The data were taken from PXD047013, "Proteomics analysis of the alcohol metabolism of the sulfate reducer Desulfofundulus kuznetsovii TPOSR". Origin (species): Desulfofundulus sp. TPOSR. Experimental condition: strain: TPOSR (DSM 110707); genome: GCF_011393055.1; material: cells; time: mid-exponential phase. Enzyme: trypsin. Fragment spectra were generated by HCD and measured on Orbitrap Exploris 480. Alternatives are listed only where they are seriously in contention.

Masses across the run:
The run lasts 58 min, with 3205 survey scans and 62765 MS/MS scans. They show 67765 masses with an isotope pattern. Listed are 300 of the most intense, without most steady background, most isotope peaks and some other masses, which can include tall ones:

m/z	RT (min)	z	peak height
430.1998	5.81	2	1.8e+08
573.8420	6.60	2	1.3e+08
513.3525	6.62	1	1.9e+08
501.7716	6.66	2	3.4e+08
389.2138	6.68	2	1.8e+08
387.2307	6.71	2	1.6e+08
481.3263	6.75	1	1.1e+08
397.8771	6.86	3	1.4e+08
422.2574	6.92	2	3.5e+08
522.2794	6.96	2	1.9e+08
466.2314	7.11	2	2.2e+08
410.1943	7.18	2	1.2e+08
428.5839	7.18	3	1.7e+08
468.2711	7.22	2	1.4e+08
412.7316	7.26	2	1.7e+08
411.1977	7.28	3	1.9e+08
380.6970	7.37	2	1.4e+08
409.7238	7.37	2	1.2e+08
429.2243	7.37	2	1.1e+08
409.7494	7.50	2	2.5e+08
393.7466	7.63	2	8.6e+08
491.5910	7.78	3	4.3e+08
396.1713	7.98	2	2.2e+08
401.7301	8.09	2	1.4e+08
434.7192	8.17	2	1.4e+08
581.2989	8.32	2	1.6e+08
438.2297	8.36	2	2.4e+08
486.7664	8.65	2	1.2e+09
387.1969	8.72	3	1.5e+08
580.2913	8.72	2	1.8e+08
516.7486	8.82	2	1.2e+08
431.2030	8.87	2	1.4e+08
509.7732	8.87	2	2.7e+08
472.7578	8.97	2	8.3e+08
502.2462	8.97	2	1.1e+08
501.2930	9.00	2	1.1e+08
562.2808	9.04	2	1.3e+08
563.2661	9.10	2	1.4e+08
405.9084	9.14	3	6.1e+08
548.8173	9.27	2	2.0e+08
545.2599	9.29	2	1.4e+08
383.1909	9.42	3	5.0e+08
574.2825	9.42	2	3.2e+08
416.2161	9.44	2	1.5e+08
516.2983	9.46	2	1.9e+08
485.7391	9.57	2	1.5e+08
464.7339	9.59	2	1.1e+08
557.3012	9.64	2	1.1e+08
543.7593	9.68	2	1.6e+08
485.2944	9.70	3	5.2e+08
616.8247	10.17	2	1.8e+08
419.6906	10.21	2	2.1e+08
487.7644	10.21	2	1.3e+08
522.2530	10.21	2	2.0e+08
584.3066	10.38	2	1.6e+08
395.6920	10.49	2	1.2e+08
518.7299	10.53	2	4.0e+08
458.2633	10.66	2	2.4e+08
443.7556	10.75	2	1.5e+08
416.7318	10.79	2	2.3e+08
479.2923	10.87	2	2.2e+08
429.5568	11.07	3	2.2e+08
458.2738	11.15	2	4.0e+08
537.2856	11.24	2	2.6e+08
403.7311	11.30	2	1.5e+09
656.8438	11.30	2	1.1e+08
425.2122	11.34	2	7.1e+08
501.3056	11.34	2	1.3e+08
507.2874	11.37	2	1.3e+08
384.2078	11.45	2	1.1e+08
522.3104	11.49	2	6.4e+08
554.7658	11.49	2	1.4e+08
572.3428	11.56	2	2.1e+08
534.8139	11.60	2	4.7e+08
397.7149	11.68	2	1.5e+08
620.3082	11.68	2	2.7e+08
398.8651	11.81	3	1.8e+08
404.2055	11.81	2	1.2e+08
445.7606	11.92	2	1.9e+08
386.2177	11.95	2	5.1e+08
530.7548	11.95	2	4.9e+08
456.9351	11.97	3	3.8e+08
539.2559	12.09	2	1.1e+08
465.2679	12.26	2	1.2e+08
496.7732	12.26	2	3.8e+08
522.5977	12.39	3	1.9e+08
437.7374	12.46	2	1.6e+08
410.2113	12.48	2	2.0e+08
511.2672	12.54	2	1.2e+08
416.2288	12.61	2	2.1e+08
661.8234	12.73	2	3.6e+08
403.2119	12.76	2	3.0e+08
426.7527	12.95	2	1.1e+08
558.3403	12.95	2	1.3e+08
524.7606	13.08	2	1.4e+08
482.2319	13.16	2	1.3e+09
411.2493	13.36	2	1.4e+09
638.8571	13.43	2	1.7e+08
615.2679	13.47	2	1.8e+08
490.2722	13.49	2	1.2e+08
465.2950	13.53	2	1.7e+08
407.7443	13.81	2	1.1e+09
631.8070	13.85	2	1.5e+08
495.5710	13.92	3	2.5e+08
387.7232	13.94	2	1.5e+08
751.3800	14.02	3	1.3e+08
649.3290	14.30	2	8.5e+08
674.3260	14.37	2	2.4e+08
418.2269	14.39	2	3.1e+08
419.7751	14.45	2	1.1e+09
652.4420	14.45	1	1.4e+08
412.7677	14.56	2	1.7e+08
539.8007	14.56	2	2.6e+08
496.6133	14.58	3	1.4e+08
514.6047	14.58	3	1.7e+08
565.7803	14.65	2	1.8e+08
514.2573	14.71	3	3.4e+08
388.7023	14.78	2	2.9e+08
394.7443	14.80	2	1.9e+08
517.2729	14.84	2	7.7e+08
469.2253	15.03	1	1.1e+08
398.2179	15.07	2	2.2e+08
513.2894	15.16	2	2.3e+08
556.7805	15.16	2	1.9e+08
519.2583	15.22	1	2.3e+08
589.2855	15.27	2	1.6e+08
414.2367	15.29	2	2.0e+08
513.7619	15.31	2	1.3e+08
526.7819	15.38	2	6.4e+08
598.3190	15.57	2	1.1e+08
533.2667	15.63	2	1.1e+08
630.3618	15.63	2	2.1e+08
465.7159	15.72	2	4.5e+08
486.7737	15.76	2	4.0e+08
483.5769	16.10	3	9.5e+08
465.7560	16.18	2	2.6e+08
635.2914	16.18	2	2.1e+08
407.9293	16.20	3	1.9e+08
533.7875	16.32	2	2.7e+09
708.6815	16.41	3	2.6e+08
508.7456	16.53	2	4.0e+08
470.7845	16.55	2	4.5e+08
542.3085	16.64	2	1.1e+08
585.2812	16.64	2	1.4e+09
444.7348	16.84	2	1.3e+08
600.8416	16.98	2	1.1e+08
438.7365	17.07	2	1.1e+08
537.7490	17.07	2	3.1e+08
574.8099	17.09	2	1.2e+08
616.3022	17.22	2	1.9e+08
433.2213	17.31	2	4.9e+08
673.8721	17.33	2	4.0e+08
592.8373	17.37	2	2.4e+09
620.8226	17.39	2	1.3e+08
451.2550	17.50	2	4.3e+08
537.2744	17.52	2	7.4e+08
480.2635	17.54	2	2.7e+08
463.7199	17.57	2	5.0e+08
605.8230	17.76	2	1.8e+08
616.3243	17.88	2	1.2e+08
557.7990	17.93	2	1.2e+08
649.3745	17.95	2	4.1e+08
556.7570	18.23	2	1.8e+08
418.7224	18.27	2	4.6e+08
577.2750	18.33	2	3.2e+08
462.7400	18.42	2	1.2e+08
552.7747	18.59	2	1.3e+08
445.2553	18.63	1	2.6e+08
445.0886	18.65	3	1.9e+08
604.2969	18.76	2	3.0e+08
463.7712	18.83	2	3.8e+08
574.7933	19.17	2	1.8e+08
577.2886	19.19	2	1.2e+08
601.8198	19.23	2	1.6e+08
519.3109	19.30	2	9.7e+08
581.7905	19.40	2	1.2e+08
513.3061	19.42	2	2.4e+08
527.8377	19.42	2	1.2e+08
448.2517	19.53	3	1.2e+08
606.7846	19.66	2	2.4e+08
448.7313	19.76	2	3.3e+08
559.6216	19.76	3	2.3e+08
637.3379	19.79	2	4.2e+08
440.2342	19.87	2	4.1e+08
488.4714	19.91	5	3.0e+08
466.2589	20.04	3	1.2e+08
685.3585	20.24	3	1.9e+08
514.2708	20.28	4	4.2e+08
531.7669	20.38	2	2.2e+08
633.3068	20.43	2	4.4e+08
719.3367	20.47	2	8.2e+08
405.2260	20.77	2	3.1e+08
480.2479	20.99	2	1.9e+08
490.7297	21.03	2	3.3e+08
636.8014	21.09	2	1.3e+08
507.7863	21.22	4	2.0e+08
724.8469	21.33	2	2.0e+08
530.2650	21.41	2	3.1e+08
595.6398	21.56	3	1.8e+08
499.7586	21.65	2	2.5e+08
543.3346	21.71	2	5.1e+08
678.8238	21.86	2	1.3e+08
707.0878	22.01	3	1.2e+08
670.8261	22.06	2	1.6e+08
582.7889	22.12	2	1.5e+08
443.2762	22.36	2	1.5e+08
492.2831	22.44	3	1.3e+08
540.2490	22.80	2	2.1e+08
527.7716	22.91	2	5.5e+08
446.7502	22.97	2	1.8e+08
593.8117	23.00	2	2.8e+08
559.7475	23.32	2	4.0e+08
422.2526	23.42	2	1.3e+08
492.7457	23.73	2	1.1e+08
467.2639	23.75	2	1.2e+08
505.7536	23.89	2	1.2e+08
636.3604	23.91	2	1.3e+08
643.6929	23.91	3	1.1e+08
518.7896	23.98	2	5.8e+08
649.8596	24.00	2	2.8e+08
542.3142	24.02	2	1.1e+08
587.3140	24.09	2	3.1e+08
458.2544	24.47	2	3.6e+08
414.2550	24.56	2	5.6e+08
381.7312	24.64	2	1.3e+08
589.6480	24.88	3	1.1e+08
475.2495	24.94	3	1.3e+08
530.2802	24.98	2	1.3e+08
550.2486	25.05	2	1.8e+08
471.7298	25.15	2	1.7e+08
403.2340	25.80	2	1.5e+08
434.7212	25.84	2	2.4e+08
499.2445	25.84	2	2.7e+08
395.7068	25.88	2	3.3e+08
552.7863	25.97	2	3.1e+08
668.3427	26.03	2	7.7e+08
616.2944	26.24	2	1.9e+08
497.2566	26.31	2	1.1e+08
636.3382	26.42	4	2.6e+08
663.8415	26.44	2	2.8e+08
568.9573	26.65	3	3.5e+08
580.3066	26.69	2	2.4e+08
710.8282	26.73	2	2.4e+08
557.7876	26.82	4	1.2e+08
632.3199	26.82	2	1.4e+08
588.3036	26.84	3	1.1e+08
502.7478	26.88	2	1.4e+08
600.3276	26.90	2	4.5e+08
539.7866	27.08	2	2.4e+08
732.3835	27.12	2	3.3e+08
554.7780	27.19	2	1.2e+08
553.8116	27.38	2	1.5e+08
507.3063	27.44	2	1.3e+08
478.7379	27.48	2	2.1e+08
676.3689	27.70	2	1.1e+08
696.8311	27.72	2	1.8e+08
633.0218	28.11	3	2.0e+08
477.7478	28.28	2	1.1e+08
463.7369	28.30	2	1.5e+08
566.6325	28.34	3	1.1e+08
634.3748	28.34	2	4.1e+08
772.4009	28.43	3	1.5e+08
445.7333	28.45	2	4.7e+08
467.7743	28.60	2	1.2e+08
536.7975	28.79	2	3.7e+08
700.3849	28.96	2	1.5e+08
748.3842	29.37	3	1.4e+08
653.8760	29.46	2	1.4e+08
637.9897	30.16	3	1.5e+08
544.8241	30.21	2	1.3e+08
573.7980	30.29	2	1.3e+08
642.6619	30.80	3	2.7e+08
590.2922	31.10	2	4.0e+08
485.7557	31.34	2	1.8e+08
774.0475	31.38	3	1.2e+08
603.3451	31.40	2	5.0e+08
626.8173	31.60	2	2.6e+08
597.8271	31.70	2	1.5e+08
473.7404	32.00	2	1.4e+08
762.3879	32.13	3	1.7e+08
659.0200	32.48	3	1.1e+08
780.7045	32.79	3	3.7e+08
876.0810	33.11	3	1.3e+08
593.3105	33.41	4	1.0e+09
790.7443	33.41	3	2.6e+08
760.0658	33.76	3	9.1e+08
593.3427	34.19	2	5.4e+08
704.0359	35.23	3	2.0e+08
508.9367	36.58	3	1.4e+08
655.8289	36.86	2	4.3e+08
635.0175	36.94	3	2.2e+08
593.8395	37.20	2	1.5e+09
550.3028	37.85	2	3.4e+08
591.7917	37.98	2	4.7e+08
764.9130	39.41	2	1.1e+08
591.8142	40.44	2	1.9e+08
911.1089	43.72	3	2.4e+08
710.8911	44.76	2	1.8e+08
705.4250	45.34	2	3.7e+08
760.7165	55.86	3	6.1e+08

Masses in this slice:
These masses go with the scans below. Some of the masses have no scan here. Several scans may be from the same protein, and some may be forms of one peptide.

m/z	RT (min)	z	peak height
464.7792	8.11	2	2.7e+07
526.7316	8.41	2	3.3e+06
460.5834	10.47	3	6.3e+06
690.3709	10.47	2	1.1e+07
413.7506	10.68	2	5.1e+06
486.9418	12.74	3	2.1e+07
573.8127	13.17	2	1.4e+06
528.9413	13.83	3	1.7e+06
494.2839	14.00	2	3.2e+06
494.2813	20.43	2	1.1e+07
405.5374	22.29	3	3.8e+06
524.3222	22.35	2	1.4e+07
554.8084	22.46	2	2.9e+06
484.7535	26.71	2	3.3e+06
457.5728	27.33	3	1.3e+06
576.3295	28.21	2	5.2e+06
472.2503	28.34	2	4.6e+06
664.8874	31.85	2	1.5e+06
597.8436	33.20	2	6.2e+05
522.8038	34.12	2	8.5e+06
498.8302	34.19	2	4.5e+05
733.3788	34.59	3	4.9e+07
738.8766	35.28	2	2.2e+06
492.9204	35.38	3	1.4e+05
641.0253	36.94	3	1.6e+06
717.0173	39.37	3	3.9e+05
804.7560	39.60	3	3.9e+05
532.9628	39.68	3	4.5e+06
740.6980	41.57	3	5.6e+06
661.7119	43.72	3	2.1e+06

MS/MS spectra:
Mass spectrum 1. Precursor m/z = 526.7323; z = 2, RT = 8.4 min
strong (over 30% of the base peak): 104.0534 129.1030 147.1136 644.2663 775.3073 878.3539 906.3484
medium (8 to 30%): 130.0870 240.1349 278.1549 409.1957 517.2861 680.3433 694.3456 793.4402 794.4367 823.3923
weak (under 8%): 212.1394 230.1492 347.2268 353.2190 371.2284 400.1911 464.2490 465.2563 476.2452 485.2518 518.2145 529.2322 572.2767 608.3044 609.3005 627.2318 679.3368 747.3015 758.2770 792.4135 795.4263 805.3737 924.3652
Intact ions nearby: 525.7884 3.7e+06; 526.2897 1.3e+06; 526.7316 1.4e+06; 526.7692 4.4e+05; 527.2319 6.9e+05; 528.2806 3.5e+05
Annotation:
147.1136	y1
278.1549	y2
409.1957	y3
400.1911	b3
644.2663	b5
775.3073	b6
906.3484	b7
129.1030	y1-H2O
130.0870	y1-NH3
758.2770	b6-NH3
878.3539	a7
518.2145	precursor-NH3(2+)
104.0534	immonium M
Peptide matches:
1. RNEEDMMK [99%]

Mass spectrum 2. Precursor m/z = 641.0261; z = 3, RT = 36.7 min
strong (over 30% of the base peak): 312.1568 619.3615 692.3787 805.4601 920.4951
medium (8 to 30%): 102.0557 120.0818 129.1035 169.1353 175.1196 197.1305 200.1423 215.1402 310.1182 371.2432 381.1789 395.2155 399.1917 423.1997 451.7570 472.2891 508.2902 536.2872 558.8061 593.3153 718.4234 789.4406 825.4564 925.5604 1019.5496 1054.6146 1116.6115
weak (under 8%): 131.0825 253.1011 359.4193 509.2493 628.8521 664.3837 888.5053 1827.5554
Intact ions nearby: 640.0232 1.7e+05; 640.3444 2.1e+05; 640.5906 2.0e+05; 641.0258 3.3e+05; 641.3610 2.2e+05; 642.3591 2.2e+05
Annotation:
175.1196	y1
371.2432	y3
472.2891	y4
619.3615	y5
718.4234	y6
920.4951	y8
1019.5496	y9
310.1182	b3
423.1997	b4
536.2872	b5
593.3153	b6
692.3787	b7
805.4601	b8
451.7570	b9(2+)
1116.6115	b11
558.8061	b11(2+)
508.2902	a5
664.3837	a7
169.1353	int(PV-CO)
197.1305	int(PV)
312.1568	int(PVD)
399.1917	int(PVDS)
120.0818	immonium F
Peptide matches:
1. GDHIIGVIPVDSVFTPVR [99%]

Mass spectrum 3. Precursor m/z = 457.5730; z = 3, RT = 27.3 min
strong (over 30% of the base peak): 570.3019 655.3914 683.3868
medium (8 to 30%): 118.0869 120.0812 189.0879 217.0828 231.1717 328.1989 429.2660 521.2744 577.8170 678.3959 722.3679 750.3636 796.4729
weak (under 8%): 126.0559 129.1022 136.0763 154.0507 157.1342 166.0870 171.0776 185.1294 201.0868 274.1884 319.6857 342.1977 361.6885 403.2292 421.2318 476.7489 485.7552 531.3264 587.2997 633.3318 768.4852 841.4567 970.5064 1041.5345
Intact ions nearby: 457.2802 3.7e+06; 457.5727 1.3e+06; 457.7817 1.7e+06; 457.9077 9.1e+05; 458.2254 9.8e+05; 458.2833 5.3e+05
Annotation:
274.1884	y2
403.2292	y3
531.3264	y4
678.3959	y5
841.4567	y6
421.2318	y6(2+)
970.5064	y7
485.7552	y7(2+)
1041.5345	y8
521.2744	y8(2+)
577.8170	y9(2+)
217.0828	b2
476.7489	y7-H2O(2+)
633.3318	y10-H2O(2+)
189.0879	a2
120.0812	immonium F
136.0763	immonium Y
Peptide matches:
1. SEIAEYFKEVR [99%]

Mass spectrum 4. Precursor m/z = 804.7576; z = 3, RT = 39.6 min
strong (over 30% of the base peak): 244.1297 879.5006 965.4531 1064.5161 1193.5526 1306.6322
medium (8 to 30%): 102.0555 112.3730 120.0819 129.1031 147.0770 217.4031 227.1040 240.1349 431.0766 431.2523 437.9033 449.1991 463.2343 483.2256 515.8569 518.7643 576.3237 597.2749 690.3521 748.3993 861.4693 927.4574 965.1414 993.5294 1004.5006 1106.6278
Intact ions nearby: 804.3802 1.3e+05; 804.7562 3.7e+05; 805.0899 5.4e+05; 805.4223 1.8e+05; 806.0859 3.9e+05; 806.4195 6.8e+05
Annotation:
879.5006	y8
993.5294	y9
1106.6278	y10
965.4531	b9
483.2256	b9(2+)
1064.5161	b10
1193.5526	b11
597.2749	b11(2+)
1306.6322	b12
861.4693	y8-H2O
431.2523	y8-H2O(2+)
463.2343	int(PDLH)
102.0555	immonium E
Peptide matches:
1. AGDIIHDQDVEILNPDLHIATL [90%]

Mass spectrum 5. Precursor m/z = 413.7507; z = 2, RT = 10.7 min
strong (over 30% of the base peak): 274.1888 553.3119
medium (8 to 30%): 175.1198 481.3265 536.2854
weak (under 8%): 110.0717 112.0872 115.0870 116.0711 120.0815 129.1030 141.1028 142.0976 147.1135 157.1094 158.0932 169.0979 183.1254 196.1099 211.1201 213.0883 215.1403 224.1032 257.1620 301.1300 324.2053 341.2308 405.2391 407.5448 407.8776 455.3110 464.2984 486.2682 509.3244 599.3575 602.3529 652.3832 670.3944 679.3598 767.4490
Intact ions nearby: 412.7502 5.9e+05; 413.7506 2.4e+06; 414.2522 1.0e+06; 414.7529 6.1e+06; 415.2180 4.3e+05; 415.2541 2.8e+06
Annotation:
175.1198	y1
274.1888	y2
599.3575	y5
670.3944	y6
553.3119	b5
652.3832	b6
157.1094	y1-H2O
158.0932	y1-NH3
257.1620	y2-NH3
211.1201	b2-NH3
536.2854	b5-NH3
405.2391	precursor-NH3(2+)
112.0872	immonium R-NH3
Peptide matches:
1. RAVPEVR [95%]

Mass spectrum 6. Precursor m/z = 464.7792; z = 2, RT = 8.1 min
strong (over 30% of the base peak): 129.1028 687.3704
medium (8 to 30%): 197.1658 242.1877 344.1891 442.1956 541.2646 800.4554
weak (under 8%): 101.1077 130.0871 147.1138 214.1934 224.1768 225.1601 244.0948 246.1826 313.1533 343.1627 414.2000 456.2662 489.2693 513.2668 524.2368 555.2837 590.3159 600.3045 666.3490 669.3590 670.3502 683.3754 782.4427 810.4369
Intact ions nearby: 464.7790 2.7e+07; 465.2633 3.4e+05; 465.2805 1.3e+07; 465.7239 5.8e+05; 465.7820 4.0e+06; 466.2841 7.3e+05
Annotation:
147.1138	y1
246.1826	y2
489.2693	y4
590.3159	y5
687.3704	y6
344.1891	y6(2+)
800.4554	y7
242.1877	b2
683.3754	b6
782.4427	b7
129.1028	y1-H2O
130.0871	y1-NH3
669.3590	y6-H2O
670.3502	y6-NH3
224.1768	b2-H2O
225.1601	b2-NH3
666.3490	b6-NH3
101.1077	a1
214.1934	a2
456.2662	precursor-NH3(2+)
244.0948	int(NE)
313.1533	int(PTN)
343.1627	int(NEV)
442.1956	int(PTNE)
541.2646	int(PTNEV)
Peptide matches:
1. KLPTNEVK [99%]

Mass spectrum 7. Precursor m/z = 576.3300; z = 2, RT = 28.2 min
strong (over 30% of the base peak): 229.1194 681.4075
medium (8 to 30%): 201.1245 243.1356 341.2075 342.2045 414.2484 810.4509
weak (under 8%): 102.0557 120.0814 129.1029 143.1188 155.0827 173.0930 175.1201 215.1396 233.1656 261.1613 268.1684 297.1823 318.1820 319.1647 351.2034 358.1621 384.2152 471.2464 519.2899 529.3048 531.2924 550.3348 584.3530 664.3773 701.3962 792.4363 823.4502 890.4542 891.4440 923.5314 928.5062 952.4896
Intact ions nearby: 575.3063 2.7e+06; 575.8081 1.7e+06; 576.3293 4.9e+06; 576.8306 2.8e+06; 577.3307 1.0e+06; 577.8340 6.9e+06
Annotation:
175.1201	y1
414.2484	y4
584.3530	y6
681.4075	y7
341.2075	y7(2+)
810.4509	y8
923.5314	y9
229.1194	b2
342.2045	b3
471.2464	b4
664.3773	y7-NH3
792.4363	y8-H2O
201.1245	a2
155.0827	int(PG)
215.1396	int(LE-CO)
243.1356	int(LE)
268.1684	int(PGL)
102.0557	immonium E
Peptide matches:
1. DLLEPGLPAAR [99%]

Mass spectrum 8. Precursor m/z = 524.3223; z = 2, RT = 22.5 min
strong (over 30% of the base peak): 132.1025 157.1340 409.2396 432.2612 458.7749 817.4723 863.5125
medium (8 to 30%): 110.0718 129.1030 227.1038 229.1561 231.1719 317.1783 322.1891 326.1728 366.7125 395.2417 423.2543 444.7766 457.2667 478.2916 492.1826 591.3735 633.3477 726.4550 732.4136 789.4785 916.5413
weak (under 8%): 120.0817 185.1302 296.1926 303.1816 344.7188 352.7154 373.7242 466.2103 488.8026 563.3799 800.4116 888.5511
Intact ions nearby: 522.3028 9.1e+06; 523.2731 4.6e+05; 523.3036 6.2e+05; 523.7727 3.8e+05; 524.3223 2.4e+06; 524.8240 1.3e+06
Annotation:
132.1025	y1
231.1719	y2
457.2667	y4
726.4550	y6
863.5125	y7
432.2612	y7(2+)
488.8026	y8(2+)
185.1302	b2
322.1891	b3
478.2916	b4
591.3735	b5
296.1926	b5(2+)
344.7188	b6(2+)
817.4723	b7
409.2396	b7(2+)
916.5413	b8
458.7749	b8(2+)
423.2543	y7-H2O(2+)
157.1340	a2
563.3799	a5
789.4785	a7
888.5511	a8
227.1038	int(PE)
326.1728	int(PEV)
110.0718	immonium H
Peptide matches:
1. ALHRLPEVL [99%]

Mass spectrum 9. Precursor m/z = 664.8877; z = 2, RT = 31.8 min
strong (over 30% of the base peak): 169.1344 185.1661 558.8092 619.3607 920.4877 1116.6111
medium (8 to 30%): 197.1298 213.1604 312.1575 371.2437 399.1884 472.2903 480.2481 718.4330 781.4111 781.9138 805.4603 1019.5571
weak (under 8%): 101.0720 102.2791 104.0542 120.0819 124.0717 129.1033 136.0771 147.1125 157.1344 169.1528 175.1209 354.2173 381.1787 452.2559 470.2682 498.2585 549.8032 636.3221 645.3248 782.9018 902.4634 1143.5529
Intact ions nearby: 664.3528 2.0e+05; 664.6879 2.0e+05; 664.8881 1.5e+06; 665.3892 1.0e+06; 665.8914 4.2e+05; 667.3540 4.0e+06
Against scan 2, this peptide measures about 592.30 Da lighter. Recurring here: scan 2's y1, y3, y4, y5, y6, y8 and y9. Shifted by that mass: that scan's b8 to 213.1604 (b2 here).
Annotation:
175.1209	y1
371.2437	y3
472.2903	y4
619.3607	y5
718.4330	y6
805.4603	y7
920.4877	y8
1019.5571	y9
1116.6111	y10
558.8092	y10(2+)
213.1604	b2
354.2173	y3-NH3
549.8032	y10-H2O(2+)
185.1661	a2
169.1344	int(PV-CO)
197.1298	int(PV)
312.1575	int(PVD)
399.1884	int(PVDS)
498.2585	int(PVDSV)
645.3248	int(PVDSVF)
120.0819	immonium F
Peptide matches:
1. VIPVDSVFTPVR [99%]

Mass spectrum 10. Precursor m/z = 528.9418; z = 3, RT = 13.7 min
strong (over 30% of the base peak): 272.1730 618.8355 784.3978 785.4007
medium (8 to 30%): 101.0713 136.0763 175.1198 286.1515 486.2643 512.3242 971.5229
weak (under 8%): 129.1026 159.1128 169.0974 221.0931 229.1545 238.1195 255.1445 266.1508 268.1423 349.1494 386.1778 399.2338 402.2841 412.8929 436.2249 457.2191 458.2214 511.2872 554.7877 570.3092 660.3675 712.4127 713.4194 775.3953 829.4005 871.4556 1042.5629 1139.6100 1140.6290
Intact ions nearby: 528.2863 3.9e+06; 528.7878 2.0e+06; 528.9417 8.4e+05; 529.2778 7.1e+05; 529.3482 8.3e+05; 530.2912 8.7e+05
Annotation:
402.2841	y3
660.3675	y5
775.3953	y6
971.5229	y8
486.2643	y8(2+)
1042.5629	y9
1139.6100	y10
570.3092	y10(2+)
618.8355	y11(2+)
412.8929	y11(3+)
221.0931	b2
349.1494	b3
129.1026	y1-H2O
266.1508	int(PPA)
101.0713	immonium Q
136.0763	immonium Y
Peptide matches:
1. YGQPPAPVDEEVRK [99%]

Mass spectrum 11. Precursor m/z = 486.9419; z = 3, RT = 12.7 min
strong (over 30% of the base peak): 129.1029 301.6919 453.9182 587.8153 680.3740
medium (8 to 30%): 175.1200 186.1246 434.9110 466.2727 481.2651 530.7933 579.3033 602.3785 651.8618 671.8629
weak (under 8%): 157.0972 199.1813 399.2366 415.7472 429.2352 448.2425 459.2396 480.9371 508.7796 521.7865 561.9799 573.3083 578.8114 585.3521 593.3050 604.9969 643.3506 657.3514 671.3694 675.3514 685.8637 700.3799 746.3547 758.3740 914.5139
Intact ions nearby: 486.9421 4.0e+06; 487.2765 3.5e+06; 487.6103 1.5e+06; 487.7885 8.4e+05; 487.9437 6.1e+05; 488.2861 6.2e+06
Annotation:
175.1200	y1
602.3785	y5
301.6919	y5(2+)
415.7472	y7(2+)
466.2727	y8(2+)
530.7933	y9(2+)
587.8153	y10(2+)
651.8618	y11(2+)
434.9110	y11(3+)
680.3740	y12(2+)
453.9182	y12(3+)
157.0972	b2
399.2366	b4
585.3521	y5-NH3
700.3799	y6-NH3
914.5139	y8-NH3
521.7865	y9-H2O(2+)
578.8114	y10-H2O(2+)
579.3033	y10-NH3(2+)
643.3506	y11-NH3(2+)
671.3694	y12-H2O(2+)
671.8629	y12-NH3(2+)
129.1029	a2
480.9371	precursor-H2O(3+)
481.2651	precursor-NH3(3+)
186.1246	int(GK)
Peptide matches:
1. VGKNETLDSALRR [99%]

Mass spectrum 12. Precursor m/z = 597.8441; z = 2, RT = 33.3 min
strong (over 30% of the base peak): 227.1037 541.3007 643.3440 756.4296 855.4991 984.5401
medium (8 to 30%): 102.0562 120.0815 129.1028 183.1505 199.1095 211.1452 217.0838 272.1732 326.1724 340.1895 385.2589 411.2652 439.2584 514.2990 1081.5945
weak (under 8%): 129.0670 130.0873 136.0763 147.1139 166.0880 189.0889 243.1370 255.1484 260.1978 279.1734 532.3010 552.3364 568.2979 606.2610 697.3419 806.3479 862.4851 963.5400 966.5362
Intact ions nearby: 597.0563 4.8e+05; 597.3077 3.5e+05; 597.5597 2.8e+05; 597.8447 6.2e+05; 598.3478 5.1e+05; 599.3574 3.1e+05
Annotation:
272.1732	y2
385.2589	y3
514.2990	y4
643.3440	y5
756.4296	y6
855.4991	y7
984.5401	y8
1081.5945	y9
541.3007	y9(2+)
211.1452	b2
340.1895	b3
439.2584	b4
552.3364	b5
255.1484	y2-NH3
966.5362	y8-H2O
532.3010	y9-H2O(2+)
183.1505	a2
411.2652	a4
199.1095	int(PE-CO)
227.1037	int(PE)
243.1370	int(LE)
326.1724	int(PEV)
568.2979	int(PEVLE)
697.3419	int(PEVLEE)
102.0562	immonium E
Peptide matches:
1. LPEVLEELPR [99%]

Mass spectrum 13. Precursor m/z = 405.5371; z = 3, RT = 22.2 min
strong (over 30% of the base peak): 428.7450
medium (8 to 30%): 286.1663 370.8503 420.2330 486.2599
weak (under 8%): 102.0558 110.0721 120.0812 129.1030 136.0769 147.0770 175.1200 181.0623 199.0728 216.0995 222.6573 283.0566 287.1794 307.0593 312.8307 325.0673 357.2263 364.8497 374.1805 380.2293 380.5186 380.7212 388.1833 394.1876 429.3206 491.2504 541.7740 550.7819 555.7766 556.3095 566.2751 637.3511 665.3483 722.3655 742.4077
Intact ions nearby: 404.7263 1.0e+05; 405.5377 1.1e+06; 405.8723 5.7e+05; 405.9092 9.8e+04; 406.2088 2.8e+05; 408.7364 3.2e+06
Annotation:
175.1200	y1
222.6573	y3(2+)
287.1794	y4(2+)
428.7450	y6(2+)
286.1663	y6(3+)
486.2599	y7(2+)
550.7819	y8(2+)
742.4077	y5-NH3
420.2330	y6-NH3(2+)
541.7740	y8-H2O(2+)
216.0995	a2
102.0558	immonium E
Peptide matches:
1. NEDPWERLR [99%]

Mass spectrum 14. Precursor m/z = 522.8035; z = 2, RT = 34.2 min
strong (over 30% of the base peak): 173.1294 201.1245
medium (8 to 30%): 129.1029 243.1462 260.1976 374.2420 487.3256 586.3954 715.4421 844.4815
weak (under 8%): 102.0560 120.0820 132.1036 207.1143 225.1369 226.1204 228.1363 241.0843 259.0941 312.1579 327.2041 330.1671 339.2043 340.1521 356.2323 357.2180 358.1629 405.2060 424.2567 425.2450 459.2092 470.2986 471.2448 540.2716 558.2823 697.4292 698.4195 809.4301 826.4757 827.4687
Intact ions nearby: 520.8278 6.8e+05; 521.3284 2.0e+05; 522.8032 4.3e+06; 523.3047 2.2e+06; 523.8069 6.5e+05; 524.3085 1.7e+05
Annotation:
132.1036	y1
260.1976	y2
374.2420	y3
487.3256	y4
586.3954	y5
715.4421	y6
844.4815	y7
201.1245	b2
330.1671	b3
459.2092	b4
558.2823	b5
356.2323	y3-H2O
357.2180	y3-NH3
470.2986	y4-NH3
697.4292	y6-H2O
698.4195	y6-NH3
826.4757	y7-H2O
312.1579	b3-H2O
540.2716	b5-H2O
173.1294	a2
228.1363	int(IN)
241.0843	int(EE-H2O)
243.1462	int(NK)
259.0941	int(EE)
327.2041	int(VIN)
340.1521	int(EEV-H2O)
358.1629	int(EEV)
471.2448	int(LEEV)
102.0560	immonium E
Peptide matches:
1. SLEEVINKL [99%]

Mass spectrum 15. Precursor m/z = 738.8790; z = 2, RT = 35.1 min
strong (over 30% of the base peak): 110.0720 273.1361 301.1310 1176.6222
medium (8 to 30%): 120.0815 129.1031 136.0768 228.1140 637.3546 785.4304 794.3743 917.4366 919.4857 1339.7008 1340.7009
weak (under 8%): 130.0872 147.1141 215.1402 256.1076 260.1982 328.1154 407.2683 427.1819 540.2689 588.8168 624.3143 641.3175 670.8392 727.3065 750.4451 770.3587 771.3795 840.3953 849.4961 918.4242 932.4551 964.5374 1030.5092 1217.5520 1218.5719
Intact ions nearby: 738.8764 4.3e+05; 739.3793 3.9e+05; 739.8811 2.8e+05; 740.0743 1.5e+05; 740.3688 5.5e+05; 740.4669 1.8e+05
Annotation:
147.1141	y1
260.1982	y2
407.2683	y3
637.3546	y5
750.4451	y6
964.5374	y8
1176.6222	y10
588.8168	y10(2+)
1339.7008	y11
301.1310	b2
727.3065	b6
840.3953	b7
1217.5520	b10
129.1031	y1-H2O
130.0872	y1-NH3
273.1361	a2
215.1402	int(LT)
328.1154	int(PDD)
427.1819	int(PDDV)
540.2689	int(PDDVL)
641.3175	int(PDDVLT)
110.0720	immonium H
120.0815	immonium F
136.0768	immonium Y
1340.7009	y11 isotope
Peptide matches:
1. HYPDDVLTEFIK [99%]

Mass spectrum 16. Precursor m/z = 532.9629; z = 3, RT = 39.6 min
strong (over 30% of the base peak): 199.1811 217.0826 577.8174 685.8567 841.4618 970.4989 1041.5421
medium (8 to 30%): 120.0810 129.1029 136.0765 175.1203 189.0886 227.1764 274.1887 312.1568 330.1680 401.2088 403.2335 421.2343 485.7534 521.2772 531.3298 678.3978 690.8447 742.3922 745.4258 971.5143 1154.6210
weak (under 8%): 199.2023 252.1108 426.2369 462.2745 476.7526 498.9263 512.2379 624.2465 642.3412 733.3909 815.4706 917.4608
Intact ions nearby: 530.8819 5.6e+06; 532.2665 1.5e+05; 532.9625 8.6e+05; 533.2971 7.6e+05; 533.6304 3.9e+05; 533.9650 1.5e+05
Against scan 3, this peptide measures about 226.17 Da heavier. Recurring here: scan 3's y5, y6, y6(2+), y7, y7(2+), y8, y8(2+) and y9(2+).
Annotation:
175.1203	y1
274.1887	y2
403.2335	y3
531.3298	y4
678.3978	y5
841.4618	y6
421.2343	y6(2+)
970.4989	y7
485.7534	y7(2+)
1041.5421	y8
521.2772	y8(2+)
1154.6210	y9
577.8174	y9(2+)
642.3412	y10(2+)
685.8567	y11(2+)
742.3922	y12(2+)
227.1764	b2
476.7526	y7-H2O(2+)
733.3909	y12-H2O(2+)
199.1811	a2
189.0886	int(SE-CO)
217.0826	int(SE)
312.1568	int(LSE-H2O)
330.1680	int(LSE)
401.2088	int(SEIA)
120.0810	immonium F
136.0765	immonium Y
Peptide matches:
1. LLSEIAEYFKEVR [99%]

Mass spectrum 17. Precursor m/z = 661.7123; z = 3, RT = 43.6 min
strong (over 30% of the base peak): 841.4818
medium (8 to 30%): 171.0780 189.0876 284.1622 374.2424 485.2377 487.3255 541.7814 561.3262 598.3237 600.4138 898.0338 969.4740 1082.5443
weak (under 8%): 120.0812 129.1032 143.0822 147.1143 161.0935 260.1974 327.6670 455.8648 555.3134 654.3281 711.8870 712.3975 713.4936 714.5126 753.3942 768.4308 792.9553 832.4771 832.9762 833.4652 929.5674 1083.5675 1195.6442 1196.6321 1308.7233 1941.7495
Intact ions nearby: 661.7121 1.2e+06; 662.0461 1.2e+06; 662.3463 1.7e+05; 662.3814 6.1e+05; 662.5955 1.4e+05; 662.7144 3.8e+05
Annotation:
147.1143	y1
260.1974	y2
374.2424	y3
487.3255	y4
600.4138	y5
713.4936	y6
929.5674	y8
792.9553	y14(2+)
841.4818	y15(2+)
561.3262	y15(3+)
898.0338	y16(2+)
189.0876	b2
555.3134	b6
129.1032	y1-H2O
832.4771	y15-H2O(2+)
832.9762	y15-NH3(2+)
171.0780	b2-H2O
284.1622	b3-H2O
161.0935	a2
654.3281	int(PGVRED)
Peptide matches:
1. STIPGVREDVTDIILNLK [99%]

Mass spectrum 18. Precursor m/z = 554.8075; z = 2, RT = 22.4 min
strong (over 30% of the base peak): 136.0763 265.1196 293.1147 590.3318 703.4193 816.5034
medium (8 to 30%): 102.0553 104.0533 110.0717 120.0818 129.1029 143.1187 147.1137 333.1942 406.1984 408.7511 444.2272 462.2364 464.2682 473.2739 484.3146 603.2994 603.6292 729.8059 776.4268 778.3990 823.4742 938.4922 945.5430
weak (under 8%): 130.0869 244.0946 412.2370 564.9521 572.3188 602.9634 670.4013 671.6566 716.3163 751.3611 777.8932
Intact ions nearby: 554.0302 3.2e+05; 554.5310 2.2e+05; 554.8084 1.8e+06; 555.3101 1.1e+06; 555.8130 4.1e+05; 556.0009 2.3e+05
Annotation:
147.1137	y1
333.1942	y2
462.2364	y3
590.3318	y4
703.4193	y5
816.5034	y6
408.7511	y6(2+)
945.5430	y7
473.2739	y7(2+)
293.1147	b2
406.1984	b3
776.4268	b6
129.1029	y1-H2O
130.0869	y1-NH3
444.2272	y3-H2O
572.3188	y4-H2O
464.2682	y7-H2O(2+)
265.1196	a2
484.3146	int(EIIK)
102.0553	immonium E
136.0763	immonium Y
Peptide matches:
1. YEIIKEWK [99%]

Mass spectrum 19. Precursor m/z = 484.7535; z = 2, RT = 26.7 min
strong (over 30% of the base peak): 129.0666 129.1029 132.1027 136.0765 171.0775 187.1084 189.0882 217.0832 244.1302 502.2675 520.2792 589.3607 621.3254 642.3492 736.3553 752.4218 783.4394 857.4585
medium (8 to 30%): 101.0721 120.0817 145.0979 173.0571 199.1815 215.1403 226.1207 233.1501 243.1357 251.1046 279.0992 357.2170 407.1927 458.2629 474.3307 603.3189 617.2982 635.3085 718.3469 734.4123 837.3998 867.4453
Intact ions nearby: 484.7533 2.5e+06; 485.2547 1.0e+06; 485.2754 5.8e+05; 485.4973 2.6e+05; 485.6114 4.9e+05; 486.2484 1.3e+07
Annotation:
132.1027	y1
233.1501	y2
474.3307	y4
589.3607	y5
752.4218	y6
867.4453	y7
217.0832	b2
736.3553	b6
837.3998	b7
215.1403	y2-H2O
734.4123	y6-H2O
718.3469	b6-H2O
189.0882	a2
244.1302	int(DK)
251.1046	int(DY-CO)
279.0992	int(DY)
357.2170	int(DKL)
407.1927	int(YDK)
458.2629	int(DKLT)
520.2792	int(YDKL)
136.0765	immonium Y
Peptide matches:
1. TDYDKLTL [99%]

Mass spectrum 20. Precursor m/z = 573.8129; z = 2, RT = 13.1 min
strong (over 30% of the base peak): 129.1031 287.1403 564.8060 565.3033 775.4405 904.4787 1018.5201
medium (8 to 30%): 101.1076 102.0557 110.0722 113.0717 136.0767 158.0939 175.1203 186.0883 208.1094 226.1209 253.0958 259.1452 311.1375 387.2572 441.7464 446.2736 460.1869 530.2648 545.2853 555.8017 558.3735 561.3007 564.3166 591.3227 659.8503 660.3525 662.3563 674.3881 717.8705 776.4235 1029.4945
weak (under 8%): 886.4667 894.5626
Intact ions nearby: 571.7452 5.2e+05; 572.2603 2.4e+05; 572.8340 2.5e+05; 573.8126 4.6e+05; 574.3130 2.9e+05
Annotation:
175.1203	y1
446.2736	y4
561.3007	y5
674.3881	y6
775.4405	y7
904.4787	y8
1018.5201	y9
158.0939	y1-NH3
886.4667	y8-H2O
226.1209	b2-NH3
101.1076	a1
564.8060	precursor-H2O(2+)
565.3033	precursor-NH3(2+)
102.0557	immonium E
Peptide matches:
1. KNETLDSALR [99%]

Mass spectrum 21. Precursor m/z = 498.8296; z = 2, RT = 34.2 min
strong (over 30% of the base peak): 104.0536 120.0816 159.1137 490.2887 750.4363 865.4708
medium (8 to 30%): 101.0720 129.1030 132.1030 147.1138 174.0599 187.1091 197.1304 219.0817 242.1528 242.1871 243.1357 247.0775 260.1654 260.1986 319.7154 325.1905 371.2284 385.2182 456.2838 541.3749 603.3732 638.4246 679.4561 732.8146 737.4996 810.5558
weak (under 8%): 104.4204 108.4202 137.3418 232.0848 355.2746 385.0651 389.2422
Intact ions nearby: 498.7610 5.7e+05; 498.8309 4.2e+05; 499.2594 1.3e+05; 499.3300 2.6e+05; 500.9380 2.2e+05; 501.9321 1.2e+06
Annotation:
132.1030	y1
260.1654	y2
456.2838	y4
810.5558	y7
187.1091	b2
541.3749	b5
638.4246	b6
319.7154	b6(2+)
737.4996	b7
242.1528	y2-H2O
243.1357	y2-NH3
159.1137	a2
325.1905	int(PVQ)
355.2746	int(LKI)
101.0720	immonium Q
Peptide matches:
1. SVLKIPVQL [99%]

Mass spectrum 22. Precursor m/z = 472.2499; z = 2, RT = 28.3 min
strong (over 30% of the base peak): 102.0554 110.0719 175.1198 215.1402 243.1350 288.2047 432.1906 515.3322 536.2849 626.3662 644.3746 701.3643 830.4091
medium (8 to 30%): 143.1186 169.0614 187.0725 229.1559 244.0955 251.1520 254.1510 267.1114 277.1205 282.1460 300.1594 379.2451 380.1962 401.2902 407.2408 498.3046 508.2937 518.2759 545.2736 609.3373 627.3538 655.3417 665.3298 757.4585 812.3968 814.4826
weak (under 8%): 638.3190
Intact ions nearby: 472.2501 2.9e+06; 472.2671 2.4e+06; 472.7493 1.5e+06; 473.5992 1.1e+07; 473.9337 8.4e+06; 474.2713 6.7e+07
Annotation:
432.1906	y3
545.2736	y4
701.3643	y6
830.4091	y7
243.1350	b2
300.1594	b3
277.1205	y2-H2O
812.3968	y7-H2O
282.1460	b3-H2O
215.1402	a2
380.1962	int(LHE)
407.2408	int(GVLH)
102.0554	immonium E
110.0719	immonium H
Peptide matches:
1. IEGVLHEF [99%]

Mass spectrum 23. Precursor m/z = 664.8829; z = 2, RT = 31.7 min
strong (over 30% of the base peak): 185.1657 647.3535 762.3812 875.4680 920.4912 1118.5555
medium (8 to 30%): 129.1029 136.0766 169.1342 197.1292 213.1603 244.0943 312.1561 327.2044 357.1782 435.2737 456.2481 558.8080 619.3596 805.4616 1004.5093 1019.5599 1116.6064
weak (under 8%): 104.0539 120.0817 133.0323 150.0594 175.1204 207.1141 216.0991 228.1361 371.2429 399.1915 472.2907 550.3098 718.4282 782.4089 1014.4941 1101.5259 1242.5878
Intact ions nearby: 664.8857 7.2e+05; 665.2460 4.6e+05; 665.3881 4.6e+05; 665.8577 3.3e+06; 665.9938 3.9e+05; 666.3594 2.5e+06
Same precursor as scan 9 and at about the same time. Recurring here: scan 9's y4, y5, y6, y7, y8, y9, y10 and y10(2+).
Annotation:
175.1204	y1
371.2429	y3
472.2907	y4
619.3596	y5
718.4282	y6
805.4616	y7
920.4912	y8
1019.5599	y9
1116.6064	y10
558.8080	y10(2+)
213.1603	b2
185.1657	a2
312.1561	int(PVD)
399.1915	int(PVDS)
120.0817	immonium F
Peptide matches:
1. VIPVDSVFTPVR [99%]

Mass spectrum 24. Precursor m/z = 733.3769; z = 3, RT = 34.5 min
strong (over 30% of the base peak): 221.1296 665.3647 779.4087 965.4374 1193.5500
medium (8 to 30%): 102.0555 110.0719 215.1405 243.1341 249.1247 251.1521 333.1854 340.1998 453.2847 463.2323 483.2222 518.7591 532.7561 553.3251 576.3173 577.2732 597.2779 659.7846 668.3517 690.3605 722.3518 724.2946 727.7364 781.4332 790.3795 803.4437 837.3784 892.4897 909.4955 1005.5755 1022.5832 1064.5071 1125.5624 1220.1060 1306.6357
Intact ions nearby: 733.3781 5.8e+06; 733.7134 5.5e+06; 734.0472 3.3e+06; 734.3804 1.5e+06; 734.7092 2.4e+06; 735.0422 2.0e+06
Compared with scan 4, the neutral mass is about 214.14 Da lighter. The peaks in common include that scan's b9, b9(2+), b10, b11, b11(2+) and b12. Moved by the same mass: that scan's y8 to 665.3647 (y6 here), y10 to 892.4897 (y8 here).
Annotation:
340.1998	y3
453.2847	y4
665.3647	y6
333.1854	y6(2+)
779.4087	y7
892.4897	y8
1005.5755	y9
722.3518	b7
965.4374	b9
483.2222	b9(2+)
1064.5071	b10
532.7561	b10(2+)
1193.5500	b11
597.2779	b11(2+)
1306.6357	b12
215.1405	int(EI-CO)
243.1341	int(EI)
251.1521	int(IH)
463.2323	int(PDLH)
576.3173	int(PDLHI)
102.0555	immonium E
110.0719	immonium H
Peptide matches:
1. AGDIIHDQDVEILNPDLHIA [90%]

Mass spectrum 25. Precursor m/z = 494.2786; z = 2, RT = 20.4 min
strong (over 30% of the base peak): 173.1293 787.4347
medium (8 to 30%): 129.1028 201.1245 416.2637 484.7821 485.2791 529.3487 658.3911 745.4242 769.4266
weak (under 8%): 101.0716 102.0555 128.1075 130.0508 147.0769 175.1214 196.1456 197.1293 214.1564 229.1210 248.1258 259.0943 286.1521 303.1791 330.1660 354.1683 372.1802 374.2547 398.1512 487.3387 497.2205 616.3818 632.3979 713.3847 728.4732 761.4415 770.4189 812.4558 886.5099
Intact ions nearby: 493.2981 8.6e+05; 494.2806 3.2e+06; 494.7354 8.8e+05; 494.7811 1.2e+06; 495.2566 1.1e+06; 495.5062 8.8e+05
Annotation:
175.1214	y1
303.1791	y2
416.2637	y3
529.3487	y4
658.3911	y5
787.4347	y6
886.5099	y7
201.1245	b2
330.1660	b3
286.1521	y2-NH3
769.4266	y6-H2O
173.1293	a2
485.2791	precursor-H2O(2+)
229.1210	int(VE)
259.0943	int(EE)
354.1683	int(EEL-H2O)
372.1802	int(EEL)
101.0716	immonium Q
102.0555	immonium E
Peptide matches:
1. TVEELIQR [99%]

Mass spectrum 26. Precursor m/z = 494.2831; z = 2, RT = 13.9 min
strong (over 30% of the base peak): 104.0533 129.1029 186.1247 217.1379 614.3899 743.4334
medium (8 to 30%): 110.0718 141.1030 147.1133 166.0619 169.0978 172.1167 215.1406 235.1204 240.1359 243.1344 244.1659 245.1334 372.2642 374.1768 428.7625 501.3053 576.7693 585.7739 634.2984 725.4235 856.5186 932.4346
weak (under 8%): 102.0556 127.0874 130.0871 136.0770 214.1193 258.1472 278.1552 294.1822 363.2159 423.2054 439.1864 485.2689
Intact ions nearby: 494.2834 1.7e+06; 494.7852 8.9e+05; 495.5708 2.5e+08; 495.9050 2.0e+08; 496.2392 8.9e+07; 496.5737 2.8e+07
Annotation:
147.1133	y1
244.1659	y2
372.2642	y3
501.3053	y4
614.3899	y5
743.4334	y6
856.5186	y7
428.7625	y7(2+)
245.1334	b2
374.1768	b3
129.1029	y1-H2O
130.0871	y1-NH3
725.4235	y6-H2O
363.2159	y6-H2O(2+)
217.1379	a2
215.1406	int(LE-CO)
240.1359	int(EK-H2O)
243.1344	int(LE)
258.1472	int(EK)
102.0556	immonium E
104.0533	immonium M
Peptide matches:
1. MLEIEKPK [99%]

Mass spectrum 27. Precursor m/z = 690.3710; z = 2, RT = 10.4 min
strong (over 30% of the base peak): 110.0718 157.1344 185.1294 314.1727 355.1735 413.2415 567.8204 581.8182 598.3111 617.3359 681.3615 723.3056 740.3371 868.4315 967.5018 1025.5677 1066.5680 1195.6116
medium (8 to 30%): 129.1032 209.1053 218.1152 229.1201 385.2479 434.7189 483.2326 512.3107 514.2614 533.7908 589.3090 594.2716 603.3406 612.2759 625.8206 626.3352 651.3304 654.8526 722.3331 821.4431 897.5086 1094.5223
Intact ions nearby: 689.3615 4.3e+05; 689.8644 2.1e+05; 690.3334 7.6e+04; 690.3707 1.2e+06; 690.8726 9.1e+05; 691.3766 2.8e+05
Annotation:
218.1152	y2
355.1735	y3
483.2326	y5
612.2759	y6
740.3371	y7
868.4315	y8
434.7189	y8(2+)
967.5018	y9
1066.5680	y10
533.7908	y10(2+)
1195.6116	y11
598.3111	y11(2+)
654.8526	y12(2+)
185.1294	b2
314.1727	b3
413.2415	b4
512.3107	b5
897.5086	b8
1025.5677	b10
581.8182	b11(2+)
617.3359	b12(2+)
594.2716	y6-H2O
723.3056	y7-NH3
589.3090	y11-H2O(2+)
157.1344	a2
385.2479	a4
681.3615	precursor-H2O(2+)
209.1053	int(AH)
229.1201	int(EV)
110.0718	immonium H
Peptide matches:
1. AIEVVKQEGAHAQ [99%]

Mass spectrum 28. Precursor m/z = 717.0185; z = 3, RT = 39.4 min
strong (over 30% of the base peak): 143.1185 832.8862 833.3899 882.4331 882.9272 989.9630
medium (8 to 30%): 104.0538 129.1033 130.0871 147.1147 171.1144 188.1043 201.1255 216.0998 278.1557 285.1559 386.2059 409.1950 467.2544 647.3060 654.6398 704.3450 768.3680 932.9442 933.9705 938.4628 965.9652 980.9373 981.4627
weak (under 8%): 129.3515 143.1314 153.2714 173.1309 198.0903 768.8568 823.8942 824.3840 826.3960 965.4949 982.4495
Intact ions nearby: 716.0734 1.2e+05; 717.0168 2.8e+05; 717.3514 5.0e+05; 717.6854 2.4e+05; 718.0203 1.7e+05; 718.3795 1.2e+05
Compared with scan 1, this peptide measures about 1096.58 Da heavier. Recurring here: scan 1's y1, y2 and y3.
Annotation:
147.1147	y1
278.1557	y2
409.1950	y3
647.3060	y10(2+)
768.3680	y12(2+)
832.8862	y13(2+)
882.4331	y14(2+)
932.9442	y15(2+)
989.9630	y16(2+)
171.1144	b2
285.1559	b3
386.2059	b4
129.1033	y1-H2O
130.0871	y1-NH3
823.8942	y13-H2O(2+)
824.3840	y13-NH3(2+)
981.4627	y16-NH3(2+)
467.2544	b5-H2O
143.1185	a2
173.1309	int(TV-CO)
188.1043	int(NT-CO)
198.0903	int(NT-H2O)
201.1255	int(TV)
216.0998	int(NT)
104.0538	immonium M
833.3899	y13(2+) isotope
882.9272	y14(2+) isotope
Peptide matches:
1. GINTVEELIQRNEEDMMK [99%]

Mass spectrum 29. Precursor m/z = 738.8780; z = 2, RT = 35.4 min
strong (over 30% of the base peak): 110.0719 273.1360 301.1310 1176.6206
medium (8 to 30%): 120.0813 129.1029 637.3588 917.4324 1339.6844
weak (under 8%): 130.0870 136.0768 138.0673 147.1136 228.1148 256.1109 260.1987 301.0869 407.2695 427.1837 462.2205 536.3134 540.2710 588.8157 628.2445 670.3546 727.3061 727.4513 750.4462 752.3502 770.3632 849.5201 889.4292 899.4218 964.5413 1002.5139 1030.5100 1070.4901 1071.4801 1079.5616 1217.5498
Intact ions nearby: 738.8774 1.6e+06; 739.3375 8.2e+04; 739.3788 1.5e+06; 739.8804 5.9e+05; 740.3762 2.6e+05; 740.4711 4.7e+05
Same precursor as scan 15 and at about the same time. The peaks in common include scan 15's y2, y3, y5, y6, y8, y10, y10(2+) and y11.
Annotation:
147.1136	y1
260.1987	y2
407.2695	y3
536.3134	y4
637.3588	y5
750.4462	y6
849.5201	y7
964.5413	y8
1079.5616	y9
1176.6206	y10
588.8157	y10(2+)
1339.6844	y11
670.3546	y11(2+)
301.1310	b2
628.2445	b5
727.3061	b6
1070.4901	b9
1217.5498	b10
129.1029	y1-H2O
130.0870	y1-NH3
462.2205	b8-H2O(2+)
273.1360	a2
427.1837	int(PDDV)
540.2710	int(PDDVL)
110.0719	immonium H
120.0813	immonium F
136.0768	immonium Y
Peptide matches:
1. HYPDDVLTEFIK [99%]

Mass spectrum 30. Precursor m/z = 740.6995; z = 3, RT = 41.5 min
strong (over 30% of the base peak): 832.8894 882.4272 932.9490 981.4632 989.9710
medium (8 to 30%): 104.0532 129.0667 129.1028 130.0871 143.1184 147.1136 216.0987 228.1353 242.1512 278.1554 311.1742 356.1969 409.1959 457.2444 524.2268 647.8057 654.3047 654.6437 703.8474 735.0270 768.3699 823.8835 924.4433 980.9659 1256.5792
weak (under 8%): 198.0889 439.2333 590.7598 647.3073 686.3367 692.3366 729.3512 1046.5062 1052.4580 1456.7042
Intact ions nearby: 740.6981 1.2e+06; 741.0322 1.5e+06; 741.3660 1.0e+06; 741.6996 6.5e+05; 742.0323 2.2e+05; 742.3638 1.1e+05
Against scan 28, the neutral mass is about 71.04 Da heavier. Shared peaks include scan 28's y2, y3, y10(2+), y12(2+), y13(2+), y14(2+), y15(2+) and y16(2+). Shifted by that mass: scan 28's b2 to 242.1512 (b3 here), b3 to 356.1969 (b4 here), b4 to 457.2444 (b5 here).
Annotation:
147.1136	y1
278.1554	y2
409.1959	y3
524.2268	y4
1052.4580	y8
590.7598	y9(2+)
647.3073	y10(2+)
703.8474	y11(2+)
768.3699	y12(2+)
832.8894	y13(2+)
882.4272	y14(2+)
932.9490	y15(2+)
989.9710	y16(2+)
1046.5062	y17(2+)
129.0667	b2
242.1512	b3
356.1969	b4
457.2444	b5
129.1028	y1-H2O
130.0871	y1-NH3
823.8835	y13-H2O(2+)
924.4433	y15-NH3(2+)
980.9659	y16-H2O(2+)
981.4632	y16-NH3(2+)
439.2333	b5-H2O
735.0270	precursor-NH3(3+)
198.0889	int(NT-H2O)
216.0987	int(NT)
228.1353	int(IN)
104.0532	immonium M
647.8057	y10(2+) isotope
Peptide matches:
1. AGINTVEELIQRNEEDMMK [99%]

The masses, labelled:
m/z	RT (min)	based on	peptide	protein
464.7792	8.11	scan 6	KLPTNEVK	Oxaloacetate decarboxylase, alpha subunit (A0A1M6BJ42)
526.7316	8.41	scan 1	RNEEDMMK	rpoA
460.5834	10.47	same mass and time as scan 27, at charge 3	AIEVVKQEGAHAQ	Oxaloacetate decarboxylase, alpha subunit (A0A1M6BJ42)
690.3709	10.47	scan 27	AIEVVKQEGAHAQ	Oxaloacetate decarboxylase, alpha subunit (A0A1M6BJ42)
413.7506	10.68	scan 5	RAVPEVR	rpsU
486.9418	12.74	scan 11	VGKNETLDSALRR	rpsU
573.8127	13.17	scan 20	KNETLDSALR	rpsU
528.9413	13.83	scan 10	YGQPPAPVDEEVRK	Oxaloacetate decarboxylase, alpha subunit (A0A1M6BJ42)
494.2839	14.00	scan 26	MLEIEKPK	rpoA
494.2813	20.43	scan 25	TVEELIQR	rpoA
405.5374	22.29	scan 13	NEDPWERLR	Oxaloacetate decarboxylase, alpha subunit (A0A1M6BJ42)
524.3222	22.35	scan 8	ALHRLPEVL	Oxaloacetate decarboxylase, alpha subunit (A0A1M6BJ42)
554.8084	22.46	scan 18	YEIIKEWK	Oxaloacetate decarboxylase, alpha subunit (A0A1M6BJ42)
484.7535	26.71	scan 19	TDYDKLTL	rpoA
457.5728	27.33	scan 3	SEIAEYFKEVR	Oxaloacetate decarboxylase, alpha subunit (A0A1M6BJ42)
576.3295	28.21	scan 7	DLLEPGLPAAR	Oxaloacetate decarboxylase, alpha subunit (A0A1M6BJ42)
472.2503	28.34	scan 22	IEGVLHEF	rpoA
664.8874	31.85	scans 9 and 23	VIPVDSVFTPVR	rpoA
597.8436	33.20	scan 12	LPEVLEELPR	Oxaloacetate decarboxylase, alpha subunit (A0A1M6BJ42)
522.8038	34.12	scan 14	SLEEVINKL	rpoA
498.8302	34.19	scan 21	SVLKIPVQL	Oxaloacetate decarboxylase, alpha subunit (A0A1M6BJ42)
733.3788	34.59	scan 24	AGDIIHDQDVEILNPDLHIA	rpoA
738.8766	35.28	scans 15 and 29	HYPDDVLTEFIK	Oxaloacetate decarboxylase, alpha subunit (A0A1M6BJ42)
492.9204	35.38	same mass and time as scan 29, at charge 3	HYPDDVLTEFIK	Oxaloacetate decarboxylase, alpha subunit (A0A1M6BJ42)
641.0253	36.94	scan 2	GDHIIGVIPVDSVFTPVR	rpoA
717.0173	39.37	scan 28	GINTVEELIQRNEEDMMK	rpoA
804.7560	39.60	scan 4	AGDIIHDQDVEILNPDLHIATL	rpoA
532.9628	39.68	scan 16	LLSEIAEYFKEVR	Oxaloacetate decarboxylase, alpha subunit (A0A1M6BJ42)
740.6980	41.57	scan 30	AGINTVEELIQRNEEDMMK	rpoA
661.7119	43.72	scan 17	STIPGVREDVTDIILNLK	rpoA

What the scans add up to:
- Scans 1, 2, 4, 9, 14, 17, 19, 22, 23, 24, 25, 26, 28 and 30: 13 peptides of DNA-directed RNA polymerase subunit alpha (rpoA, A0A1M6GAI9, Desulfofundulus thermosubterraneus). These scans cover residues 1-8, 58-83, 109-130, 157-174, 189-196, 269-287 and 295-303 of its 315 residues.
- Scans 3, 6, 7, 8, 10, 12, 13, 15, 16, 18, 21, 27 and 29: 12 peptides of Oxaloacetate decarboxylase, alpha subunit (SAMN02745219_00413, A0A1M6BJ42, Desulfofundulus thermosubterraneus). These scans cover residues 62-70, 94-105, 130-142, 188-204, 264-276, 315-328, 360-367, 374-387 and 402-412 of its 463 residues.
- Scans 5, 11 and 20: 3 peptides of Small ribosomal subunit protein bS21 (rpsU, A0A1M6AAJ8, Desulfofundulus thermosubterraneus). These scans cover residues 21-40 of its 80 residues.